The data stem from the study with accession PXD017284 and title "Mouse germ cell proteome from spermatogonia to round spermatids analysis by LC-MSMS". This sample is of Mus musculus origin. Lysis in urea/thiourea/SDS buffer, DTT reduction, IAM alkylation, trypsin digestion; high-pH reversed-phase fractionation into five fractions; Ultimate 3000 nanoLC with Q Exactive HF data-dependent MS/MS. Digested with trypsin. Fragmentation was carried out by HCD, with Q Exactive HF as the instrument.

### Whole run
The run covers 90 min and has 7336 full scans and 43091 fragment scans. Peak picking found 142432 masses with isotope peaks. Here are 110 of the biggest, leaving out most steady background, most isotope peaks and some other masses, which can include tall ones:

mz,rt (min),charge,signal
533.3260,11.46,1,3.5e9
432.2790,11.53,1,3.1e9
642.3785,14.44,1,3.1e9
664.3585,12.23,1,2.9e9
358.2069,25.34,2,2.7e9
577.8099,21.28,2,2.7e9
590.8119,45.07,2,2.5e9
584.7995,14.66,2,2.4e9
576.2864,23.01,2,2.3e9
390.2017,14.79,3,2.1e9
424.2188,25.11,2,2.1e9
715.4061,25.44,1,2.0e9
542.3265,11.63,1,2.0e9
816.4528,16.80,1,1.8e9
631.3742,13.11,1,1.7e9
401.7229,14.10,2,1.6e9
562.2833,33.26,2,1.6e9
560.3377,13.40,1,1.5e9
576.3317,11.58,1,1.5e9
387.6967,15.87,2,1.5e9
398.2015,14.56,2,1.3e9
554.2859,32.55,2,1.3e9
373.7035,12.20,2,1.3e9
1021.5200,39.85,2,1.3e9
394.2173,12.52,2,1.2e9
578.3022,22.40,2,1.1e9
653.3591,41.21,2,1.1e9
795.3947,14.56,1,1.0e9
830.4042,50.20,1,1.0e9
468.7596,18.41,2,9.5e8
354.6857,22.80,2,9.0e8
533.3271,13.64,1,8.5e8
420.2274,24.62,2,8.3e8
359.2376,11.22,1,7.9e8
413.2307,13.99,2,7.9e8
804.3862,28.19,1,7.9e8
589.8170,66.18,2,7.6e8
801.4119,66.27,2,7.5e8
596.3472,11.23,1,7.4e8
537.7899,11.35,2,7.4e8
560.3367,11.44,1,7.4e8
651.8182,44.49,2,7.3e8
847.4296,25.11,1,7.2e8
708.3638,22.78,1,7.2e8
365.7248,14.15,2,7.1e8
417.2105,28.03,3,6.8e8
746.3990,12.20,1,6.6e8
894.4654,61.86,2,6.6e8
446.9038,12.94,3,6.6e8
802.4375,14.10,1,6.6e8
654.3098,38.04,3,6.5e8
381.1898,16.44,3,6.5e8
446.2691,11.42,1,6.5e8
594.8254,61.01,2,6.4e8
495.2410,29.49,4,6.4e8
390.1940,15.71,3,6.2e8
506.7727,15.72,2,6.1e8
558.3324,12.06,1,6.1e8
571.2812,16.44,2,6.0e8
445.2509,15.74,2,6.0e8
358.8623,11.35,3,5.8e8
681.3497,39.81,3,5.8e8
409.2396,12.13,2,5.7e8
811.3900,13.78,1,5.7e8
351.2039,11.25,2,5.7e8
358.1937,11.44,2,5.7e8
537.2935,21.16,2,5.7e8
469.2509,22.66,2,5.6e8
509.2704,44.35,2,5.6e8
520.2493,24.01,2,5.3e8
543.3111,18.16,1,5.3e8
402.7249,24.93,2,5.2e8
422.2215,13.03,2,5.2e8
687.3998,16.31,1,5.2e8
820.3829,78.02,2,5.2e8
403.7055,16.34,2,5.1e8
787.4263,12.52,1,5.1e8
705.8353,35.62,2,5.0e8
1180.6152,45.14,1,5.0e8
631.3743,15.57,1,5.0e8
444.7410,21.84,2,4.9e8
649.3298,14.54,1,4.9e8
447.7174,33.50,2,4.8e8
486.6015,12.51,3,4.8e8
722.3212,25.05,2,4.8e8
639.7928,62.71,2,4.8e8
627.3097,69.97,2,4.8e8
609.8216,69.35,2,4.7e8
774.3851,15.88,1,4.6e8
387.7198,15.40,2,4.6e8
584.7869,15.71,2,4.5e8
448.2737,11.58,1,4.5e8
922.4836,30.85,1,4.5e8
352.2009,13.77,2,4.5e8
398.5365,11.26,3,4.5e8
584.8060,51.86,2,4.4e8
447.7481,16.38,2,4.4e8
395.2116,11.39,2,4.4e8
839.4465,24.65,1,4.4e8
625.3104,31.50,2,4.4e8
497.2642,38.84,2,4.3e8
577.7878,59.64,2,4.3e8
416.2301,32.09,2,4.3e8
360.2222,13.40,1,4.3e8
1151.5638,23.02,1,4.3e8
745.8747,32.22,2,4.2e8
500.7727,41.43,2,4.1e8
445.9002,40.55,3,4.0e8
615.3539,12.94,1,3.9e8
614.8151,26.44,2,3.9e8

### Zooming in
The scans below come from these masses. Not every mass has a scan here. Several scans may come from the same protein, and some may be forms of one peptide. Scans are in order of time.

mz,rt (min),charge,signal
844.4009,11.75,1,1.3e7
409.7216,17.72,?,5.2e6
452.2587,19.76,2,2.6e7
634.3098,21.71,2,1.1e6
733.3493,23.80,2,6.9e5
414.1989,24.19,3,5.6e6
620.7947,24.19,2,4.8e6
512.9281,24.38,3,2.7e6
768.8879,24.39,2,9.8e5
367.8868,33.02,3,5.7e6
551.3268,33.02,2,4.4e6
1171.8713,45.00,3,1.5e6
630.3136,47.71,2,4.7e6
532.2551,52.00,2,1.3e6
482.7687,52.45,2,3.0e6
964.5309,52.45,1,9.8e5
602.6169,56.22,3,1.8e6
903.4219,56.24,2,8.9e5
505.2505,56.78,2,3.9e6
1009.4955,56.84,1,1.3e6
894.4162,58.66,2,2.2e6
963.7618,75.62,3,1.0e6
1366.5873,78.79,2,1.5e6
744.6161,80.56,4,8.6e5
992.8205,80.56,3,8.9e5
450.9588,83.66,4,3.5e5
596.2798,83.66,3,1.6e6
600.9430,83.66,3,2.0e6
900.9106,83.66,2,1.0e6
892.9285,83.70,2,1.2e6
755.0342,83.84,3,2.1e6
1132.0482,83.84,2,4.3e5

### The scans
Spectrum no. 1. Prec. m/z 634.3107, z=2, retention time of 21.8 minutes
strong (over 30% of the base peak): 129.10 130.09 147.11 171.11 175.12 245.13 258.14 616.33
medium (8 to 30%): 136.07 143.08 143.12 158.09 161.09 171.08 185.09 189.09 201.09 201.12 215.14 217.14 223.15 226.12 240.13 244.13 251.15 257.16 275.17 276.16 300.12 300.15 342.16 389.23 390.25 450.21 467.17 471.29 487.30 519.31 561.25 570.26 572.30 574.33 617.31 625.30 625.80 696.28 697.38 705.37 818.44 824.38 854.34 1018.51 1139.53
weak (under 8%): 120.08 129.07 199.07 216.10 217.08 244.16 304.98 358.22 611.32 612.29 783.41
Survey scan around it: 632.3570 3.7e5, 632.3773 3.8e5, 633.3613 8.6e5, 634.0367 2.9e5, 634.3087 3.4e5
Peptide call: KDSLSMGVSSEK
Confidence in the match: 0.99
From: Autophagy-related protein 2 homolog B (Atg2b, Q80XK6)
Fragment ions: 129.10 (y1-H2O), 147.11 (y1), 258.14 (y2-H2O), 130.09 (y1-NH3), 276.16 (y2), 226.12 (b2-H2O), 1139.53 (y11), 625.80 (precursor-NH3^2+), 570.26 (y11^2+), 625.30 (precursor-H2O^2+), 450.21 (y4), 244.13 (b2), 824.38 (y8), 561.25 (b11^2+)

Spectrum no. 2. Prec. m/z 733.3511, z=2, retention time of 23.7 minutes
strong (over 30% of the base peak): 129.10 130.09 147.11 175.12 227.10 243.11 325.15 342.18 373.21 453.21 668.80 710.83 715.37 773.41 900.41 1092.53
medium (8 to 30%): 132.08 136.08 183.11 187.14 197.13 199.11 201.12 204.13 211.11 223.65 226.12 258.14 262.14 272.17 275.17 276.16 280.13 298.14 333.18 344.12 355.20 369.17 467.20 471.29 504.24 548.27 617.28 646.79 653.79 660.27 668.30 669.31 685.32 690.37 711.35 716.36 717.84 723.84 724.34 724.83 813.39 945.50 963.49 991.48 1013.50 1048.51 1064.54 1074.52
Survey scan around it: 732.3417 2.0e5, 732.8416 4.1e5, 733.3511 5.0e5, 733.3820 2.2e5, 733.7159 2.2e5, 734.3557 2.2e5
Peptide call: (pyro)-QVNQISGAHNTADK
Confidence in the match: 0.99
From: Denticleless protein homolog (Dtl, Q3TLR7)
Fragment ions: 129.10 (y1-H2O), 147.11 (y1), 900.41 (y9), 453.21 (b4), 342.18 (int VNQ), 325.15 (b3), 130.09 (y1-NH3), 183.11 (a2), 685.32 (y6), 1013.50 (y10), 813.39 (y8), 211.11 (b2), 548.27 (y5), 262.14 (y2), 258.14 (int ISG), 668.30 (y6-NH3)

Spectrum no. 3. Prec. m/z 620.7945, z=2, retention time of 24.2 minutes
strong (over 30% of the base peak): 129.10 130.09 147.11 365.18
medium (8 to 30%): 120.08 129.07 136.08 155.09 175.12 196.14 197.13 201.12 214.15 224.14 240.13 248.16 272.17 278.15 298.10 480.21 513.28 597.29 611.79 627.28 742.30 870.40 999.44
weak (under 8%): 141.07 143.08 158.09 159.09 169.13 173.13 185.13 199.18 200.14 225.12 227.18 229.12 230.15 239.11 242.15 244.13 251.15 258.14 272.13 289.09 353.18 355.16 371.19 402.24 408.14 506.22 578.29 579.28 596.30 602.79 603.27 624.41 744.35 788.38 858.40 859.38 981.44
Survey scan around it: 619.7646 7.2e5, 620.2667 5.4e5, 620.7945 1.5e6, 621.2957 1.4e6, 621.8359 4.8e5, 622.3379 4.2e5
Peptide call: QLEKDFN(deam)SMK
Confidence in the match: 0.99
From: Large ribosomal subunit protein uL3 (Rpl3, P27659)
Fragment ions: 129.10 (y1-H2O), 147.11 (y1), 130.09 (y1-NH3), 365.18 (y3), 214.15 (a2), 278.15 (y2), 480.21 (y4), 627.28 (y5), 240.13 (int EK-H2O), 611.79 (precursor-H2O^2+), 742.30 (y6), 224.14 (b2-H2O), 999.44 (y8), 597.29 (b5-NH3), 120.08 (imm(F)), 870.40 (y7), 225.12 (b2-NH3), 353.18 (b3-H2O), 258.14 (int EK), 859.38 (b7-NH3), 242.15 (b2), 858.40 (b7-H2O), 744.35 (b6-NH3), 371.19 (b3), 230.15 (int EK-CO), 244.13 (int KD), 506.22 (int KDFN(deam)), 596.30 (b5-H2O)

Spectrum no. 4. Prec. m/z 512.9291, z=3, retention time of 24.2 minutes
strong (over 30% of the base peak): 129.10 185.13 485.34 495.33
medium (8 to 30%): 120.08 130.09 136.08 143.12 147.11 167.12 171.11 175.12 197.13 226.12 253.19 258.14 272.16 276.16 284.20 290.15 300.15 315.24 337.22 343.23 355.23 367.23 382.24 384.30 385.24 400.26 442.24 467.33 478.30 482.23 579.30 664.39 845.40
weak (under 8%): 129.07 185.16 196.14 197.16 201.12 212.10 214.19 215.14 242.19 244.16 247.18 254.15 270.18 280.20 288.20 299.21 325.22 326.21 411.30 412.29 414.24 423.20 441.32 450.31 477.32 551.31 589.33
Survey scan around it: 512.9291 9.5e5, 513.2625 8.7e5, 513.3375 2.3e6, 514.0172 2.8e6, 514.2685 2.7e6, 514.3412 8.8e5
Peptide call: RN(deam)GLHLPQDTQEK
Confidence in the match: 0.40
Competing matches: other - 0.60
From: Thimet oligopeptidase (Thop1, Q8C1A5), if the peptide is right
Fragment ions: 129.10 (y1-H2O), 442.24 (b4), 579.30 (b5), 147.11 (y1), 276.16 (y2), 290.15 (b5^2+), 130.09 (y1-NH3), 845.40 (y7), 258.14 (y2-H2O), 423.20 (y7^2+), 551.31 (a5), 414.24 (a4)

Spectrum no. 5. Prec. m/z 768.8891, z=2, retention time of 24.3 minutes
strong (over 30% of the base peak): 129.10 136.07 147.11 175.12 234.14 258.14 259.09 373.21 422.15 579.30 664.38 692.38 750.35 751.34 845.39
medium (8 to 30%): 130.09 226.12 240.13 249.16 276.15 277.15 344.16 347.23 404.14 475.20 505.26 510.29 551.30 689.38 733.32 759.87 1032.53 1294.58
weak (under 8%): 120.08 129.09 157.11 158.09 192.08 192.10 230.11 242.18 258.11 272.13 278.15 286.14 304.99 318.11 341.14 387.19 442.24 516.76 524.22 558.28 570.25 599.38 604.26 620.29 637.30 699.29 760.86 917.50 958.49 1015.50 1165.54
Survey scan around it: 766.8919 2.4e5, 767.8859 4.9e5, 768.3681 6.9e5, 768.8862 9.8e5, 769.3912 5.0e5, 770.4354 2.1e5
Peptide call: RN(deam)GLHLPQDTQEK
Confidence in the match: 0.90
From: Thimet oligopeptidase (Thop1, Q8C1A5)
Fragment ions: 129.10 (y1-H2O), 692.38 (b6), 845.39 (y7), 664.38 (a6), 147.11 (y1), 258.14 (y2-H2O), 579.30 (b5), 276.15 (y2), 1032.53 (b9), 505.26 (y4), 130.09 (y1-NH3), 551.30 (a5), 272.13 (b2), 917.50 (b8), 558.28 (b10-H2O^2+), 699.29 (int PQDTQE), 620.29 (y5), 387.19 (y3-NH3), 516.76 (b9^2+), 341.14 (int PQD), 286.14 (int N(deam)GL), 442.24 (b4), 570.25 (int PQDTQ), 1015.50 (b9-NH3)

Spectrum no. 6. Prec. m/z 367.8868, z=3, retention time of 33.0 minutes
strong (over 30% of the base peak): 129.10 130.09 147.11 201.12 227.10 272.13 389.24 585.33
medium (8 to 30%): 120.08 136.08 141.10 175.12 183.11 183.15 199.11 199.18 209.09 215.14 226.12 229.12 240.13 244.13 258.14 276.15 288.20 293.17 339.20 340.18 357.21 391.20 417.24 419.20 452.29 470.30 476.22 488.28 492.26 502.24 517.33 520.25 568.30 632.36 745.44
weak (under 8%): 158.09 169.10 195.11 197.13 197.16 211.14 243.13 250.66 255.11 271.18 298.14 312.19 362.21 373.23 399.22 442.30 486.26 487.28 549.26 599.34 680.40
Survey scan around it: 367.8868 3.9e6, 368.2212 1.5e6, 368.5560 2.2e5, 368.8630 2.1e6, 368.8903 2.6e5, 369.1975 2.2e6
Peptide call: KDLLDKLEK
Confidence in the match: 0.99
From: Protein strawberry notch homolog 1 (Sbno1, Q689Z5)
Fragment ions: 129.10 (y1-H2O), 201.12 (int DL-CO), 147.11 (y1), 130.09 (y1-NH3), 227.10 (b2-NH3), 389.24 (y3), 258.14 (y2-H2O), 357.21 (b3), 226.12 (b2-H2O), 340.18 (b3-NH3), 244.13 (b2), 632.36 (y5), 229.12 (int DL), 745.44 (y6), 276.15 (y2), 339.20 (b3-H2O), 517.33 (y4), 470.30 (b4), 215.14 (int LE-CO), 568.30 (b5-NH3), 452.29 (b4-H2O), 243.13 (int LE), 362.21 (precursor-NH3^3+), 250.66 (y4-NH3^2+), 486.26 (int DKLE), 373.23 (y6^2+), 487.28 (y8^2+), 442.30 (a4)
Probable second peptide in the scan: RDFTPAELR [z=3] - 175.12 (y1), 272.13 (b2), 288.20 (y2), 417.24 (y3), 419.20 (b3), 488.28 (y4), 520.25 (b4), 585.33 (y5)

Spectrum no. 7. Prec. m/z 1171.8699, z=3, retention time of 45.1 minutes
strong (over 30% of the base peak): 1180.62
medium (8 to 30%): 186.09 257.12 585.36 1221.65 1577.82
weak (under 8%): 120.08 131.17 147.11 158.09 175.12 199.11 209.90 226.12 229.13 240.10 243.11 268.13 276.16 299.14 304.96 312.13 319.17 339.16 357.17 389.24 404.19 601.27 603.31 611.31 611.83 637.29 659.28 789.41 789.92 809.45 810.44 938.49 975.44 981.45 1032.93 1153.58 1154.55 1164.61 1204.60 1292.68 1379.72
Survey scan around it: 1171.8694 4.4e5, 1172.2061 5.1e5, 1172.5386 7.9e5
Peptide call: no reliable match

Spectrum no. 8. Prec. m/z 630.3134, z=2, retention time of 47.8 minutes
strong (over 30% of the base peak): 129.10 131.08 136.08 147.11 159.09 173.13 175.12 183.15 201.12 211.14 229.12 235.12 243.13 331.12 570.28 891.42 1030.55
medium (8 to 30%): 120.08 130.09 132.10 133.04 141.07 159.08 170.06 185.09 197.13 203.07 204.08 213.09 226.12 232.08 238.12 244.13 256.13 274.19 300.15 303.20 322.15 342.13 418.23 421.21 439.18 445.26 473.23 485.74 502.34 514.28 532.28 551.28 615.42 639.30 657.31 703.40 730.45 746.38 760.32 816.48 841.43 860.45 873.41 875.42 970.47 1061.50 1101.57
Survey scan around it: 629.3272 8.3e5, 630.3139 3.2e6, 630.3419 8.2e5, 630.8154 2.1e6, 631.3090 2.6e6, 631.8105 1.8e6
Peptide call: ASPLPHSPPDEL
Confidence in the match: 0.99
From: Protein canopy homolog 3 (Cnpy3, Q9DAU1)
Fragment ions: 570.28 (y5), 891.42 (y8), 243.13 (y2-H2O), 131.08 (a2), 532.28 (int PLPHS), 132.10 (y1), 159.08 (b2), 657.31 (y6), 439.18 (int PPDE), 238.12 (b3-H2O), 1101.57 (y10), 473.23 (y4), 342.13 (int PDE), 322.15 (int PHS), 873.41 (y8-H2O), 256.13 (b3), 141.07 (b2-H2O), 445.26 (int PLPH), 551.28 (y10^2+), 639.30 (y6-H2O)
Probable second peptide in the scan: C(cam)AGNEDIITLR [z=2] - 175.12 (y1), 232.08 (b2), 502.34 (y4), 615.42 (y5), 730.45 (y6), 1030.55 (y9)

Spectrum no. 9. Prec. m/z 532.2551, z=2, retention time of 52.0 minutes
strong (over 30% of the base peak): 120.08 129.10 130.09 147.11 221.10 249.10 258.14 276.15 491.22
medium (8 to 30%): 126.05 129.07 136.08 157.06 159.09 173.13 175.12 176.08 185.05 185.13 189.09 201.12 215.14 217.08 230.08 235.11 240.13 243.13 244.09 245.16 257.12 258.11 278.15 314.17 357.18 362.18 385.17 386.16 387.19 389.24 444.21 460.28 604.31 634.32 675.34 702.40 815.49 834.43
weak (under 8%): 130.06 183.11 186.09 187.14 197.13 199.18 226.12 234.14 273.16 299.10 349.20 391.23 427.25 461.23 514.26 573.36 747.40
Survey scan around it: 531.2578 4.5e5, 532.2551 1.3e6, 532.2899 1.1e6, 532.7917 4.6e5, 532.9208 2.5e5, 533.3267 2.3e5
Peptide call: NN(deam)SLNELMK
Confidence in the match: 0.75
Competing matches: N(deam)NSLNELMK - 0.20
The doubt is over which residue is modified.
From: Protein strawberry notch homolog 1 (Sbno1, Q689Z5)
Fragment ions, taking the likeliest candidate: 129.10 (y1-H2O), 147.11 (y1), 130.09 (y1-NH3), 230.08 (b2), 634.32 (y5), 278.15 (y2), 834.43 (y7), 391.23 (y3), 299.10 (b3-H2O), 747.40 (y6)

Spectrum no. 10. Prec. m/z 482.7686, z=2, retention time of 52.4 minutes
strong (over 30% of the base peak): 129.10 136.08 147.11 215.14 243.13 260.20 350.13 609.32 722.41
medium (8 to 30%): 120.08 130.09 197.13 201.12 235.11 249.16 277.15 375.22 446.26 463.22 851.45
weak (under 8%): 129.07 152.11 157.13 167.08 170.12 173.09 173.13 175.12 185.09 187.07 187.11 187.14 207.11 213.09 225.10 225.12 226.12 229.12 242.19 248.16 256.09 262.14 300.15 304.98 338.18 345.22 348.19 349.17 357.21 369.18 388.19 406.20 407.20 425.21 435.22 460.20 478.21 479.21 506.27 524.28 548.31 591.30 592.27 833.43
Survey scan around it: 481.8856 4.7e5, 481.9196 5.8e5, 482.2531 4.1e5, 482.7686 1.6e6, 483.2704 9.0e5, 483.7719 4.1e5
Peptide call: LEIYADLK
Confidence in the match: 0.99
From: Protein strawberry notch homolog 1 (Sbno1, Q689Z5)
Fragment ions: 215.14 (a2), 243.13 (b2), 260.20 (y2), 350.13 (int YAD), 147.11 (y1), 129.10 (y1-H2O), 136.08 (imm(Y)), 722.41 (y6), 609.32 (y5), 249.16 (int IY-CO), 463.22 (int IYAD), 446.26 (y4), 130.09 (y1-NH3), 375.22 (y3), 277.15 (int IY), 851.45 (y7), 235.11 (int YA), 201.12 (int DL-CO), 242.19 (y2-H2O), 207.11 (int YA-CO), 388.19 (int EIY-H2O), 348.19 (int IYA), 300.15 (int ADL), 833.43 (y7-H2O), 229.12 (int DL), 357.21 (y3-H2O), 225.12 (b2-H2O), 406.20 (int EIY), 187.07 (int AD)

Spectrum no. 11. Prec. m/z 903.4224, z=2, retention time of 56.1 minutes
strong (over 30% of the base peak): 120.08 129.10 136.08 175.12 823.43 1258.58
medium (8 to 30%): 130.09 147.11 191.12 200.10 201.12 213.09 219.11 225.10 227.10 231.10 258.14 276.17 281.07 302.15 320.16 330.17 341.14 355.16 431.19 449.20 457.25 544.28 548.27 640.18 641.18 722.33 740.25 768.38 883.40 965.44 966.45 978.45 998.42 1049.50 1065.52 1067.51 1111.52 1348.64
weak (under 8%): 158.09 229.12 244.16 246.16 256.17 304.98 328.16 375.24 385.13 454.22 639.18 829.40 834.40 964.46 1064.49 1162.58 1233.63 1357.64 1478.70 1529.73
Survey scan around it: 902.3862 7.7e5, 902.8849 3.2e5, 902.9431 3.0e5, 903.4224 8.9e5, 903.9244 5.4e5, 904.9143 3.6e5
Peptide call: AFTEVFLDDSHSPANR
Confidence in the match: 0.99
From: Autophagy-related protein 2 homolog B (Atg2b, Q80XK6)
Fragment ions: 1258.58 (y11), 175.12 (y1), 120.08 (imm(F)), 1111.52 (y10), 768.38 (y7), 998.42 (y9), 883.40 (y8), 219.11 (b2), 457.25 (y4), 191.12 (a2), 431.19 (b4-H2O), 548.27 (b5), 302.15 (b3-H2O), 320.16 (b3), 544.28 (y5), 449.20 (b4), 330.17 (int TEV), 1357.64 (y12), 158.09 (y1-NH3)

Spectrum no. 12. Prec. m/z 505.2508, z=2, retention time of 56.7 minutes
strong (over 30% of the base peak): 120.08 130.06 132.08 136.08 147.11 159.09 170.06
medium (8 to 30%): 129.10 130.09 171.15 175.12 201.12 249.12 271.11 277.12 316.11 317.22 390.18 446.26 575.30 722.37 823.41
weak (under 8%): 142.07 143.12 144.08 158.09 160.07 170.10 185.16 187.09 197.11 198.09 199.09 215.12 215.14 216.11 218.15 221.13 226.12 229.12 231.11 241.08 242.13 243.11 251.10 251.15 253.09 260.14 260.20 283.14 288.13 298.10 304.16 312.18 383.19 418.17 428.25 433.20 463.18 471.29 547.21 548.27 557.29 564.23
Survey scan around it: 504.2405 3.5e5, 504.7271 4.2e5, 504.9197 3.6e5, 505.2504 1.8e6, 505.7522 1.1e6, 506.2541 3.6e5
Peptide call: WTFEEGIK
Confidence in the match: 0.99
From: Pre-mRNA-processing factor 39 (Prpf39, Q8K2Z2)
Fragment ions: 159.09 (imm(W)), 147.11 (y1), 120.08 (imm(F)), 129.10 (y1-H2O), 722.37 (y6), 130.09 (y1-NH3), 823.41 (y7), 317.22 (y3), 575.30 (y5), 446.26 (y4), 316.11 (int EEG), 249.12 (int TF), 277.12 (int FE), 463.18 (int FEEG), 428.25 (y4-H2O), 260.20 (y2), 557.29 (y5-H2O), 221.13 (int TF-CO), 260.14 (a2), 288.13 (b2), 298.10 (int EEG-H2O), 231.11 (int TF-H2O)

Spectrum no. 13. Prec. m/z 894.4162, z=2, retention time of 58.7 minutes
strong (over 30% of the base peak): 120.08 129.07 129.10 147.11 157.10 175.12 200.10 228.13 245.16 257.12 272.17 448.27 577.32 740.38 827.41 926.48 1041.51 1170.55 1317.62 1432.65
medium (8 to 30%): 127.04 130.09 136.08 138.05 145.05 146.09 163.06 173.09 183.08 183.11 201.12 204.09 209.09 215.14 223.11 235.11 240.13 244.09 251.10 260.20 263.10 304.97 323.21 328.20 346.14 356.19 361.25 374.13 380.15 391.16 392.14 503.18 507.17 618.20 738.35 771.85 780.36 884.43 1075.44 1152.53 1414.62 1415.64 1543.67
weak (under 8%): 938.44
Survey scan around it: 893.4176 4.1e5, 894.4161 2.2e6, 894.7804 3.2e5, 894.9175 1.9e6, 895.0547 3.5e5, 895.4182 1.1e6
Peptide call: VGAQN(deam)FEDVSYESTLK
Confidence in the match: 0.99
From: Thimet oligopeptidase (Thop1, Q8C1A5)
Fragment ions: 1432.65 (y12), 827.41 (y7), 157.10 (b2), 1170.55 (y10), 129.10 (a2), 228.13 (b3), 448.27 (y4), 1041.51 (y9), 120.08 (imm(F)), 200.10 (int AQ), 147.11 (y1), 1317.62 (y11), 926.48 (y8), 257.12 (int GAQ), 740.38 (y6), 129.07 (int GA), 577.32 (y5), 136.08 (imm(Y)), 771.85 (y13-H2O^2+), 356.19 (b4), 260.20 (y2), 374.13 (int N(deam)FE-H2O), 130.09 (y1-NH3), 361.25 (y3), 244.09 (int QN(deam)), 235.11 (int N(deam)F-CO), 1543.67 (y13-NH3), 507.17 (int N(deam)FED), 223.11 (int SY-CO), 1414.62 (y12-H2O), 328.20 (a4), 380.15 (int SYE), 251.10 (int SY), 391.16 (int QN(deam)F), 263.10 (int N(deam)F), 392.14 (int N(deam)FE), 215.14 (int TL)

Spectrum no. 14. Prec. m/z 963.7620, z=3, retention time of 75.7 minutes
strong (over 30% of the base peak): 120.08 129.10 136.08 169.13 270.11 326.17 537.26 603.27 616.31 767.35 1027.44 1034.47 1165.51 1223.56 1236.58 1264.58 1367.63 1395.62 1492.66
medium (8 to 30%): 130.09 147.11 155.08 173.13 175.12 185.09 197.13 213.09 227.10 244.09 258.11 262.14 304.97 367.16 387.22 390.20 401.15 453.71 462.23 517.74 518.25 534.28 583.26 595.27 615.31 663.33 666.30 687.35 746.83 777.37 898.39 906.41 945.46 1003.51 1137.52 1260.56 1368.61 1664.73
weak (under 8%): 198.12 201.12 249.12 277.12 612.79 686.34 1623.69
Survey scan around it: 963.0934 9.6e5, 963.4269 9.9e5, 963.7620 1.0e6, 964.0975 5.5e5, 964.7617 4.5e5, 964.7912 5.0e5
Peptide call: RVMFENEQMVMPGDPVEMTEFQDK picked at isotope +2
Confidence in the match: 0.99
From: Autophagy-related protein 2 homolog B (Atg2b, Q80XK6)
Fragment ions: 270.11 (int PGD), 1034.47 (b8), 1223.56 (y10), 1165.51 (b9), 1492.66 (b12), 1395.62 (b11), 1264.58 (b10), 1236.58 (a10), 1367.63 (a11), 120.08 (b2-NH3^2+), 326.17 (int PVE), 129.10 (y1-H2O), 603.27 (y10-H2O^2+), 1027.44 (y8), 169.13 (int PV-CO), 537.26 (y4), 767.35 (y6), 898.39 (y7), 1137.52 (a9), 663.33 (b5), 906.41 (b7), 453.71 (b7^2+), 777.37 (b6), 147.11 (y1), 387.22 (b3), 197.13 (int PV), 534.28 (b4), 262.14 (y2), 666.30 (y5), 258.11 (int EQ), 244.09 (int EN), 401.15 (int MPGD), 130.09 (y1-NH3), 213.09 (int DP), 1664.73 (b14), 583.26 (b9^2+), 155.08 (int PG), 185.09 (int DP-CO), 367.16 (int PGDP), 517.74 (b8^2+), 390.20 (y3), 595.27 (int PGDPVE), 746.83 (b12^2+), 1623.69 (y14), 277.12 (int FE), 249.12 (int FE-CO)

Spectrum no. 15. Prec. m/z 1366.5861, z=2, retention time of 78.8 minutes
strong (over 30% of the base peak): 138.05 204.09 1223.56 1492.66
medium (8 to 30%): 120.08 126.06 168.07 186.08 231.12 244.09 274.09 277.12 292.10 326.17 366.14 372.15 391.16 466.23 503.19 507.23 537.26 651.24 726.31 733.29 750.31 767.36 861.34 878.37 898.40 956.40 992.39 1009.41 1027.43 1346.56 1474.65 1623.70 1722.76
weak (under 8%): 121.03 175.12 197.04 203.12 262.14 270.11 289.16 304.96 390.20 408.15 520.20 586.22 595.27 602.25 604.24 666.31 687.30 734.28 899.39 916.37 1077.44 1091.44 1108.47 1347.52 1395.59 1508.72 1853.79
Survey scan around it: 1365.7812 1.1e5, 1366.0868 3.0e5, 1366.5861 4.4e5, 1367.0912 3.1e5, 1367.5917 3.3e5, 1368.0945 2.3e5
Peptide call: VMFENEQMVMPGDPVEMTEFQDK picked at isotope +1
Confidence in the match: 0.99
From: Autophagy-related protein 2 homolog B (Atg2b, Q80XK6)
Fragment ions: 1492.66 (y13), 1223.56 (y10), 1623.70 (y14), 767.36 (y6), 1009.41 (b8), 898.40 (y7), 231.12 (b2), 537.26 (y4), 1027.43 (y8), 391.16 (int FEN), 733.29 (b6-NH3), 878.37 (b7), 992.39 (b8-NH3), 277.12 (int FE), 750.31 (b6), 244.09 (int EN), 1722.76 (y15), 503.19 (int NEQM), 372.15 (int NEQ), 326.17 (int PVE), 507.23 (b4), 1474.65 (y13-H2O), 466.23 (int PGDPV), 120.08 (imm(F)), 861.34 (b7-NH3), 666.31 (y5), 408.15 (int MFE), 262.14 (y2), 595.27 (int PGDPVE), 604.24 (b5-NH3), 1395.59 (y12), 270.11 (int PGD), 1853.79 (y16), 687.30 (int PVEMTE), 203.12 (a2), 390.20 (y3), 1091.44 (b9-NH3), 1108.47 (b9)

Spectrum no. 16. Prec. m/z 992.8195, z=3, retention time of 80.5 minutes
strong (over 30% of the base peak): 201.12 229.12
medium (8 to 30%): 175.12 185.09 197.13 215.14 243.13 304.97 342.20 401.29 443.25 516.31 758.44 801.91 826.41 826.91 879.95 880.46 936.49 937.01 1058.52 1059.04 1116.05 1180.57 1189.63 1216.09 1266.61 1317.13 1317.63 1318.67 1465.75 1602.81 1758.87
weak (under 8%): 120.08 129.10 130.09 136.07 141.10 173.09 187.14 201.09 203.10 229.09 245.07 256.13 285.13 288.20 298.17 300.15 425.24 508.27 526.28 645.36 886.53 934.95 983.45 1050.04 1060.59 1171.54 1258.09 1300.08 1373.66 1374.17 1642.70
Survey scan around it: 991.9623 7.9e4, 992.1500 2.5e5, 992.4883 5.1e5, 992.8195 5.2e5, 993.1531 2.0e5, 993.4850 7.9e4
Peptide call: DIITTAEDEDLGVHFEESSKLEDLLR picked at isotope +2
Confidence in the match: 0.99
From: X-ray repair cross-complementing protein 6 (Xrcc6, P23475)
Fragment ions: 201.12 (a2), 229.12 (b2), 1317.63 (y23^2+ M+1), 215.14 (int IT), 401.29 (y3), 175.12 (y1), 1602.81 (y13), 1318.67 (y11), 1465.75 (y12), 1216.09 (y21^2+), 342.20 (b3), 801.91 (y13^2+), 936.49 (y16^2+), 1317.13 (y23^2+), 1266.61 (y22^2+), 1116.05 (y19^2+), 185.09 (int TT-H2O), 1180.57 (y20^2+), 879.95 (y15^2+), 443.25 (b4), 243.13 (int LE), 758.44 (y6), 1189.63 (y10), 516.31 (y4), 1058.52 (y18^2+), 197.13 (int IT-H2O), 1758.87 (y15), 425.24 (b4-H2O), 1060.59 (y9), 526.28 (b5-H2O), 187.14 (int IT-CO), 120.08 (imm(F)), 288.20 (y2), 1374.17 (y24^2+ M+1), 1171.54 (y20-H2O^2+), 645.36 (y5), 201.09 (int AE), 285.13 (int HF), 1258.09 (y22-NH3^2+), 1050.04 (y18-NH3^2+), 173.09 (int TA), 1373.66 (y24^2+), 245.07 (int ED), 203.10 (int TT), 886.53 (y7)

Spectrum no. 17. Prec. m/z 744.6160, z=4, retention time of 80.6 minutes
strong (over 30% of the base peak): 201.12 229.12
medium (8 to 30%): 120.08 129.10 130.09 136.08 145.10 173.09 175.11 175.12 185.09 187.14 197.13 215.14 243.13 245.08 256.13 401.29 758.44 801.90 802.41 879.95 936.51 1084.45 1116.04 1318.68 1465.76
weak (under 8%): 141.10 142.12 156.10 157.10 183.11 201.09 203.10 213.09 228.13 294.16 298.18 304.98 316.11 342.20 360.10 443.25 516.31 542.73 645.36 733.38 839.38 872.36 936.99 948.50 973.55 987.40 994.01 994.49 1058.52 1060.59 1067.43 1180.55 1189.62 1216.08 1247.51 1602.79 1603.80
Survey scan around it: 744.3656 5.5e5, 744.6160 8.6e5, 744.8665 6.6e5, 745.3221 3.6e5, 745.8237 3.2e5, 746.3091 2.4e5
Peptide call: DIITTAEDEDLGVHFEESSKLEDLLR picked at isotope +1
Confidence in the match: 0.99
From: X-ray repair cross-complementing protein 6 (Xrcc6, P23475)
Fragment ions: 201.12 (a2), 229.12 (b2), 215.14 (int IT), 185.09 (int TT-H2O), 243.13 (int LE), 173.09 (int TA), 145.10 (int TA-CO), 129.10 (int GV-CO), 401.29 (y3), 802.41 (y13^2+ M+1), 120.08 (imm(F)), 801.90 (y13^2+), 879.95 (y15^2+), 1116.04 (y19^2+), 758.44 (y6), 1465.76 (y12), 175.12 (y1), 936.51 (y16^2+), 197.13 (int IT-H2O), 245.08 (int ED), 187.14 (int IT-CO), 1318.68 (y11), 175.11 (int TT-CO), 1216.08 (y21^2+), 201.09 (int AE), 1180.55 (y20^2+), 645.36 (y5), 994.01 (y17^2+), 157.10 (int GV), 203.10 (int TT), 342.20 (b3), 516.31 (y4), 1060.59 (y9), 360.10 (int DED), 1189.62 (y10), 316.11 (int AED), 1603.80 (y13 M+1), 733.38 (y12^2+), 1602.79 (y13), 294.16 (int GVH), 443.25 (b4), 973.55 (y8), 1058.52 (y18^2+)

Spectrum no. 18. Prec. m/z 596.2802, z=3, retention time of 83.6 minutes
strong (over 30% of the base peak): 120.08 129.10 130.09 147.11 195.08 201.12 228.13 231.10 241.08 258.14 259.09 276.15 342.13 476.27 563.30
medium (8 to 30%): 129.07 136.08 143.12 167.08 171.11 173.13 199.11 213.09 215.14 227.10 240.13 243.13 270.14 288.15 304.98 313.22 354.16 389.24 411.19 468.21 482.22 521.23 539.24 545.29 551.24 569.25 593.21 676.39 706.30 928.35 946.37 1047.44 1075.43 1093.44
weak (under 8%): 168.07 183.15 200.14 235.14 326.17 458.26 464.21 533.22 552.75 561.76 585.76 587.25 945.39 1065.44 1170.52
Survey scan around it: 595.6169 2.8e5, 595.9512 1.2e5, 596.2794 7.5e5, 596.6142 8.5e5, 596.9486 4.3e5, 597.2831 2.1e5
Peptide call: EELGGLPEDFLSSLEK and an aluminium ion in place of three protons (+23.958 Da), position not fixed by the fragments
Confidence in the match: 0.40
Competing matches: other - 0.60
From: Thimet oligopeptidase (Thop1, Q8C1A5), if the peptide is right
Fragment ions: 120.08 (imm(F)), 563.30 (y5), 231.10 (a2), 258.14 (y2-H2O), 147.11 (y1), 129.10 (y1-H2O), 228.13 (int LGG), 259.09 (b2), 276.15 (y2), 241.08 (b2-H2O), 130.09 (y1-NH3), 201.12 (int LS), 476.27 (y4), 270.14 (int LSS-H2O), 946.37 (b9-H2O), 354.16 (b3-H2O), 143.12 (int LG-CO), 171.11 (int LG), 389.24 (y3), 676.39 (y6), 173.13 (int LS-CO), 1093.44 (b10-H2O), 215.14 (int EL-CO), 411.19 (b4-H2O), 545.29 (y5-H2O), 468.21 (b5-H2O), 243.13 (int EL), 288.15 (int LSS), 1170.52 (y10-H2O), 585.76 (y10-H2O^2+), 458.26 (y4-H2O)

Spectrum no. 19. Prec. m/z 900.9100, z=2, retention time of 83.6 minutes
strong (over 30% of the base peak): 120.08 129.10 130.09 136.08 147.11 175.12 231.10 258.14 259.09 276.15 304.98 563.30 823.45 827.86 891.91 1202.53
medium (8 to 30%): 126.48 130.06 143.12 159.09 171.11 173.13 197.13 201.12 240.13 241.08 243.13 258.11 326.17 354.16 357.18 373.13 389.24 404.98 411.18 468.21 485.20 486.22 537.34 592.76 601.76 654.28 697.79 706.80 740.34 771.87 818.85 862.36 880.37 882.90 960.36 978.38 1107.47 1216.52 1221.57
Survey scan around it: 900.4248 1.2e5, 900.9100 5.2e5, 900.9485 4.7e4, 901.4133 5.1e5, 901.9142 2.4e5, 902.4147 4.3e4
Peptide call: EELGGLPEDFLSSLEK with a calcium ion in place of two protons (+37.947 Da) (unlocalised)
Confidence in the match: 0.90
From: Thimet oligopeptidase (Thop1, Q8C1A5)
Fragment ions: 129.10 (y1-H2O), 891.91 (precursor-H2O^2+), 120.08 (imm(F)), 259.09 (b2), 258.14 (y2-H2O), 147.11 (y1), 1202.53 (y10), 130.09 (y1-NH3), 563.30 (y5), 823.45 (y7), 231.10 (a2), 276.15 (y2), 241.08 (b2-H2O), 601.76 (y10^2+), 468.21 (b5-H2O), 201.12 (int LS), 960.36 (b9-H2O), 486.22 (b5), 389.24 (y3), 771.87 (y14^2+), 173.13 (int LS-CO), 171.11 (int LG), 354.16 (b3-H2O), 243.13 (int EL), 357.18 (int ELGG), 411.18 (b4-H2O), 592.76 (y10-H2O^2+), 143.12 (int LG-CO)

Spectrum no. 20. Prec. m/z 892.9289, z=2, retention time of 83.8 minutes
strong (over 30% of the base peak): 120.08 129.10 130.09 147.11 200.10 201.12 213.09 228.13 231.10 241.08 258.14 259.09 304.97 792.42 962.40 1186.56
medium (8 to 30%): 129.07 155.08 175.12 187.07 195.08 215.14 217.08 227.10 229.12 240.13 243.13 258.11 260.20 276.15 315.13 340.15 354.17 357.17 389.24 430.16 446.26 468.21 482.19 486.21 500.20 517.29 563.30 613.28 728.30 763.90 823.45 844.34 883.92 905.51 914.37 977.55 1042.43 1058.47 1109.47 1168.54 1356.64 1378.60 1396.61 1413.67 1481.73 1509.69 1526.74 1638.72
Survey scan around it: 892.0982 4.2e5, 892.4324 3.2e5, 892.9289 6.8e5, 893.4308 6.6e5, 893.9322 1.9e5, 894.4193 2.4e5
Against scan 19, the neutral mass is about 15.96 Da lighter. Shared peaks include that scan's b2, b5, y1, y2, y3, y5 and y7. Shifted by that mass, divided by the ion's charge: scan 19's y10 to 1186.56, y14^2+ to 763.90.
Peptide call: EELGGLPEDFLSSLEK + a sodium ion in place of a proton (+21.982 Da) (site open)
Confidence in the match: 0.90
From: Thimet oligopeptidase (Thop1, Q8C1A5)
Fragment ions: 1186.56 (y10), 259.09 (b2), 120.08 (imm(F)), 129.10 (y1-H2O), 147.11 (y1), 258.14 (y2-H2O), 130.09 (y1-NH3), 231.10 (a2), 241.08 (b2-H2O), 228.13 (int LGG), 201.12 (int LS), 962.40 (b9), 276.15 (y2), 1413.67 (y13), 1638.72 (b15), 243.13 (int EL), 468.21 (b5-H2O), 563.30 (y5), 1378.60 (b13-H2O), 1509.69 (b14), 486.21 (b5), 215.14 (int EL-CO), 883.92 (precursor-H2O^2+), 1396.61 (b13), 1526.74 (y14), 389.24 (y3), 823.45 (y7), 1168.54 (y10-H2O), 357.17 (int ELGG), 354.17 (b3-H2O), 1356.64 (y12), 763.90 (y14^2+), 1109.47 (b10)

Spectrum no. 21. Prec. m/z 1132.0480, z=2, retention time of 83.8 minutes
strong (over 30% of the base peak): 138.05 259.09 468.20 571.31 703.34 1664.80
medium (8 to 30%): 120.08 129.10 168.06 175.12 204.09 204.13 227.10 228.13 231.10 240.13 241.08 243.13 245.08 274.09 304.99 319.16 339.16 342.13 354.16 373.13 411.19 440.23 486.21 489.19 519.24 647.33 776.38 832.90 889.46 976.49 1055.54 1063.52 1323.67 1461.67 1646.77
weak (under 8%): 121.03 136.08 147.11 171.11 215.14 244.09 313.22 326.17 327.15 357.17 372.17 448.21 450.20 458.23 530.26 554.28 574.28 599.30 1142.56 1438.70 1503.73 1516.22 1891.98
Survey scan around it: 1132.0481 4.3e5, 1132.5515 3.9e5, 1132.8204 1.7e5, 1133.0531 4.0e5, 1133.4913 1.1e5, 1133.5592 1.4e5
Relative to scan 19, the neutral mass is about 462.28 Da heavier. Shared peaks include that scan's b2, b5 and y1. Moved by the same mass, divided by the ion's charge: that scan's y10 to 1664.80 (y15 here), y10^2+ to 832.90 (y15^2+ here).
Peptide call: EELGGLPEDFLSSLEKAEDGK
Confidence in the match: 0.99
From: Thimet oligopeptidase (Thop1, Q8C1A5)
Fragment ions: 1664.80 (y15), 468.20 (b5-H2O), 259.09 (b2), 571.31 (a6), 120.08 (imm(F)), 1063.52 (y10), 342.13 (int PED), 486.21 (b5), 204.13 (y2), 129.10 (y1-H2O), 228.13 (int LGG), 832.90 (y15^2+), 519.24 (y5), 1323.67 (y12), 647.33 (y6), 227.10 (int PE), 231.10 (a2), 411.19 (b4-H2O), 1646.77 (y15-H2O), 776.38 (y7), 373.13 (int AEDG), 245.08 (int ED), 354.16 (b3-H2O), 243.13 (int EL), 319.16 (y3), 976.49 (y9), 241.08 (b2-H2O), 889.46 (y8), 357.17 (int ELGG), 147.11 (y1), 448.21 (y4), 1438.70 (y13), 372.17 (b3), 215.14 (int EL-CO), 599.30 (b6), 171.11 (int LG)

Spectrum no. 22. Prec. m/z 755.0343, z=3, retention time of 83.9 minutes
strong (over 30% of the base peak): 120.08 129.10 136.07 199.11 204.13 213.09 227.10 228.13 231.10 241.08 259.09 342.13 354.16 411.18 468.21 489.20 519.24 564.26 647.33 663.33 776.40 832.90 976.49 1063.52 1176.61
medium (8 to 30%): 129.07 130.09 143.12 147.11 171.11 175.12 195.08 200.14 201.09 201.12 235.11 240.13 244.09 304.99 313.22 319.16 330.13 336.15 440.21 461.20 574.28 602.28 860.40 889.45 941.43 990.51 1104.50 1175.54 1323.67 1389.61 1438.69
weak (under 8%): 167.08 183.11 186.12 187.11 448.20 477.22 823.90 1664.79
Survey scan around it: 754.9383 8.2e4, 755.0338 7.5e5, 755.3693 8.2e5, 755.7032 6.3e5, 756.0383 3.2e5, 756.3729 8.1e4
The same neutral mass as scan 21, in a different charge state and at about the same time. The peaks in common include that scan's y6, y8, y9, y10, y12, y13, y15 and y15^2+.
Peptide call: EELGGLPEDFLSSLEKAEDGK
Confidence in the match: 0.99
From: Thimet oligopeptidase (Thop1, Q8C1A5)
Fragment ions: 342.13 (int PED), 259.09 (b2), 231.10 (a2), 204.13 (y2), 1063.52 (y10), 832.90 (y15^2+), 228.13 (int LGG), 120.08 (imm(F)), 227.10 (int PE), 411.18 (b4-H2O), 129.10 (y1-H2O), 468.21 (b5-H2O), 241.08 (b2-H2O), 489.20 (int PEDF), 1176.61 (y11), 354.16 (b3-H2O), 519.24 (y5), 199.11 (int PE-CO), 976.49 (y9), 647.33 (y6), 319.16 (y3), 1438.69 (y13), 200.14 (int KA), 147.11 (y1), 889.45 (y8), 1323.67 (y12), 143.12 (int LG-CO), 171.11 (int LG), 130.09 (y1-NH3), 602.28 (int PEDFL), 201.12 (int LS), 201.09 (int AE), 1664.79 (y15), 823.90 (y15-H2O^2+), 448.20 (y4), 186.12 (y2-H2O), 187.11 (y2-NH3), 183.11 (int LS-H2O)

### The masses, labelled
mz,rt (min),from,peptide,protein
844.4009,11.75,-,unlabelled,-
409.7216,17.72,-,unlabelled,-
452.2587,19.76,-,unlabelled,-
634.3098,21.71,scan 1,KDSLSMGVSSEK,Atg2b
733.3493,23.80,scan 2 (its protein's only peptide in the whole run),(pyro)-QVNQISGAHNTADK,Dtl (rests on one peptide)
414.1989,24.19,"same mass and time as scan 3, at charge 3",QLEKDFN(deam)SMK,Rpl3
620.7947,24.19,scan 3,QLEKDFN(deam)SMK,Rpl3
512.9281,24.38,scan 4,RN(deam)GLHLPQDTQEK (only a guess),"Thop1, if the peptide is right"
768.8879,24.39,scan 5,RN(deam)GLHLPQDTQEK,Thop1
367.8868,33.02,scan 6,KDLLDKLEK,Sbno1
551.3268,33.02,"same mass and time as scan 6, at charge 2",KDLLDKLEK,Sbno1
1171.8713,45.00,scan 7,unlabelled,-
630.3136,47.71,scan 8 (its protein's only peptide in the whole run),ASPLPHSPPDEL,Cnpy3 (rests on one peptide)
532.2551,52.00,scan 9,NN(deam)SLNELMK (site uncertain),Sbno1
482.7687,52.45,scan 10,LEIYADLK,Sbno1
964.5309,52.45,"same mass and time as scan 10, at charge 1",LEIYADLK,Sbno1
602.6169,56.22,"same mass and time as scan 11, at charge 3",AFTEVFLDDSHSPANR,Atg2b
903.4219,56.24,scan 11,AFTEVFLDDSHSPANR,Atg2b
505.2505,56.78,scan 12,WTFEEGIK,Prpf39
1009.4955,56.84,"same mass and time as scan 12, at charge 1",WTFEEGIK,Prpf39
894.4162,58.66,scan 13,VGAQN(deam)FEDVSYESTLK,Thop1
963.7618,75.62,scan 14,RVMFENEQMVMPGDPVEMTEFQDK picked at isotope +2,Atg2b
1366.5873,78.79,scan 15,VMFENEQMVMPGDPVEMTEFQDK picked at isotope +1,Atg2b
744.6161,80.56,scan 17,DIITTAEDEDLGVHFEESSKLEDLLR picked at isotope +1,Xrcc6
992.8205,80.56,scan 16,DIITTAEDEDLGVHFEESSKLEDLLR picked at isotope +2,Xrcc6
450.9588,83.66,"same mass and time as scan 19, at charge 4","EELGGLPEDFLSSLEK plus a calcium ion in place of two protons (+37.947 Da), site not determined",Thop1
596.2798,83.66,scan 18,EELGGLPEDFLSSLEK with an aluminium ion in place of three protons (+23.958 Da); the site is not settled (only a guess),"Thop1, if the peptide is right"
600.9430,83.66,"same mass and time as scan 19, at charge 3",EELGGLPEDFLSSLEK with a calcium ion in place of two protons (+37.947 Da) (unlocalised),Thop1
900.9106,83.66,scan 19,EELGGLPEDFLSSLEK with a calcium ion in place of two protons (+37.947 Da) (unlocalised),Thop1
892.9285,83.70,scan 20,"EELGGLPEDFLSSLEK, carrying a sodium ion in place of a proton (+21.982 Da) at an undetermined site",Thop1
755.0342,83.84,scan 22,EELGGLPEDFLSSLEKAEDGK,Thop1
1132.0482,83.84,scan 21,EELGGLPEDFLSSLEKAEDGK,Thop1

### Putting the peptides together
- Scans 1, 11, 14 and 15: 4 peptides of Autophagy-related protein 2 homolog B (Atg2b, Q80XK6). These scans cover residues 377-388, 723-738 and 904-927 of its 2075 residues.
- Scans 5, 13, 19, 20, 21 and 22: 4 peptides of Thimet oligopeptidase (Thop1, Q8C1A5). These scans cover residues 51-66, 151-163 and 194-214 of its 687 residues. Scans 4 and 18 may belong here too.
- Scans 6, 9 and 10: 3 peptides of Protein strawberry notch homolog 1 (Sbno1, Q689Z5). These scans cover residues 158-166, 853-861 and 1241-1248 of its 1390 residues.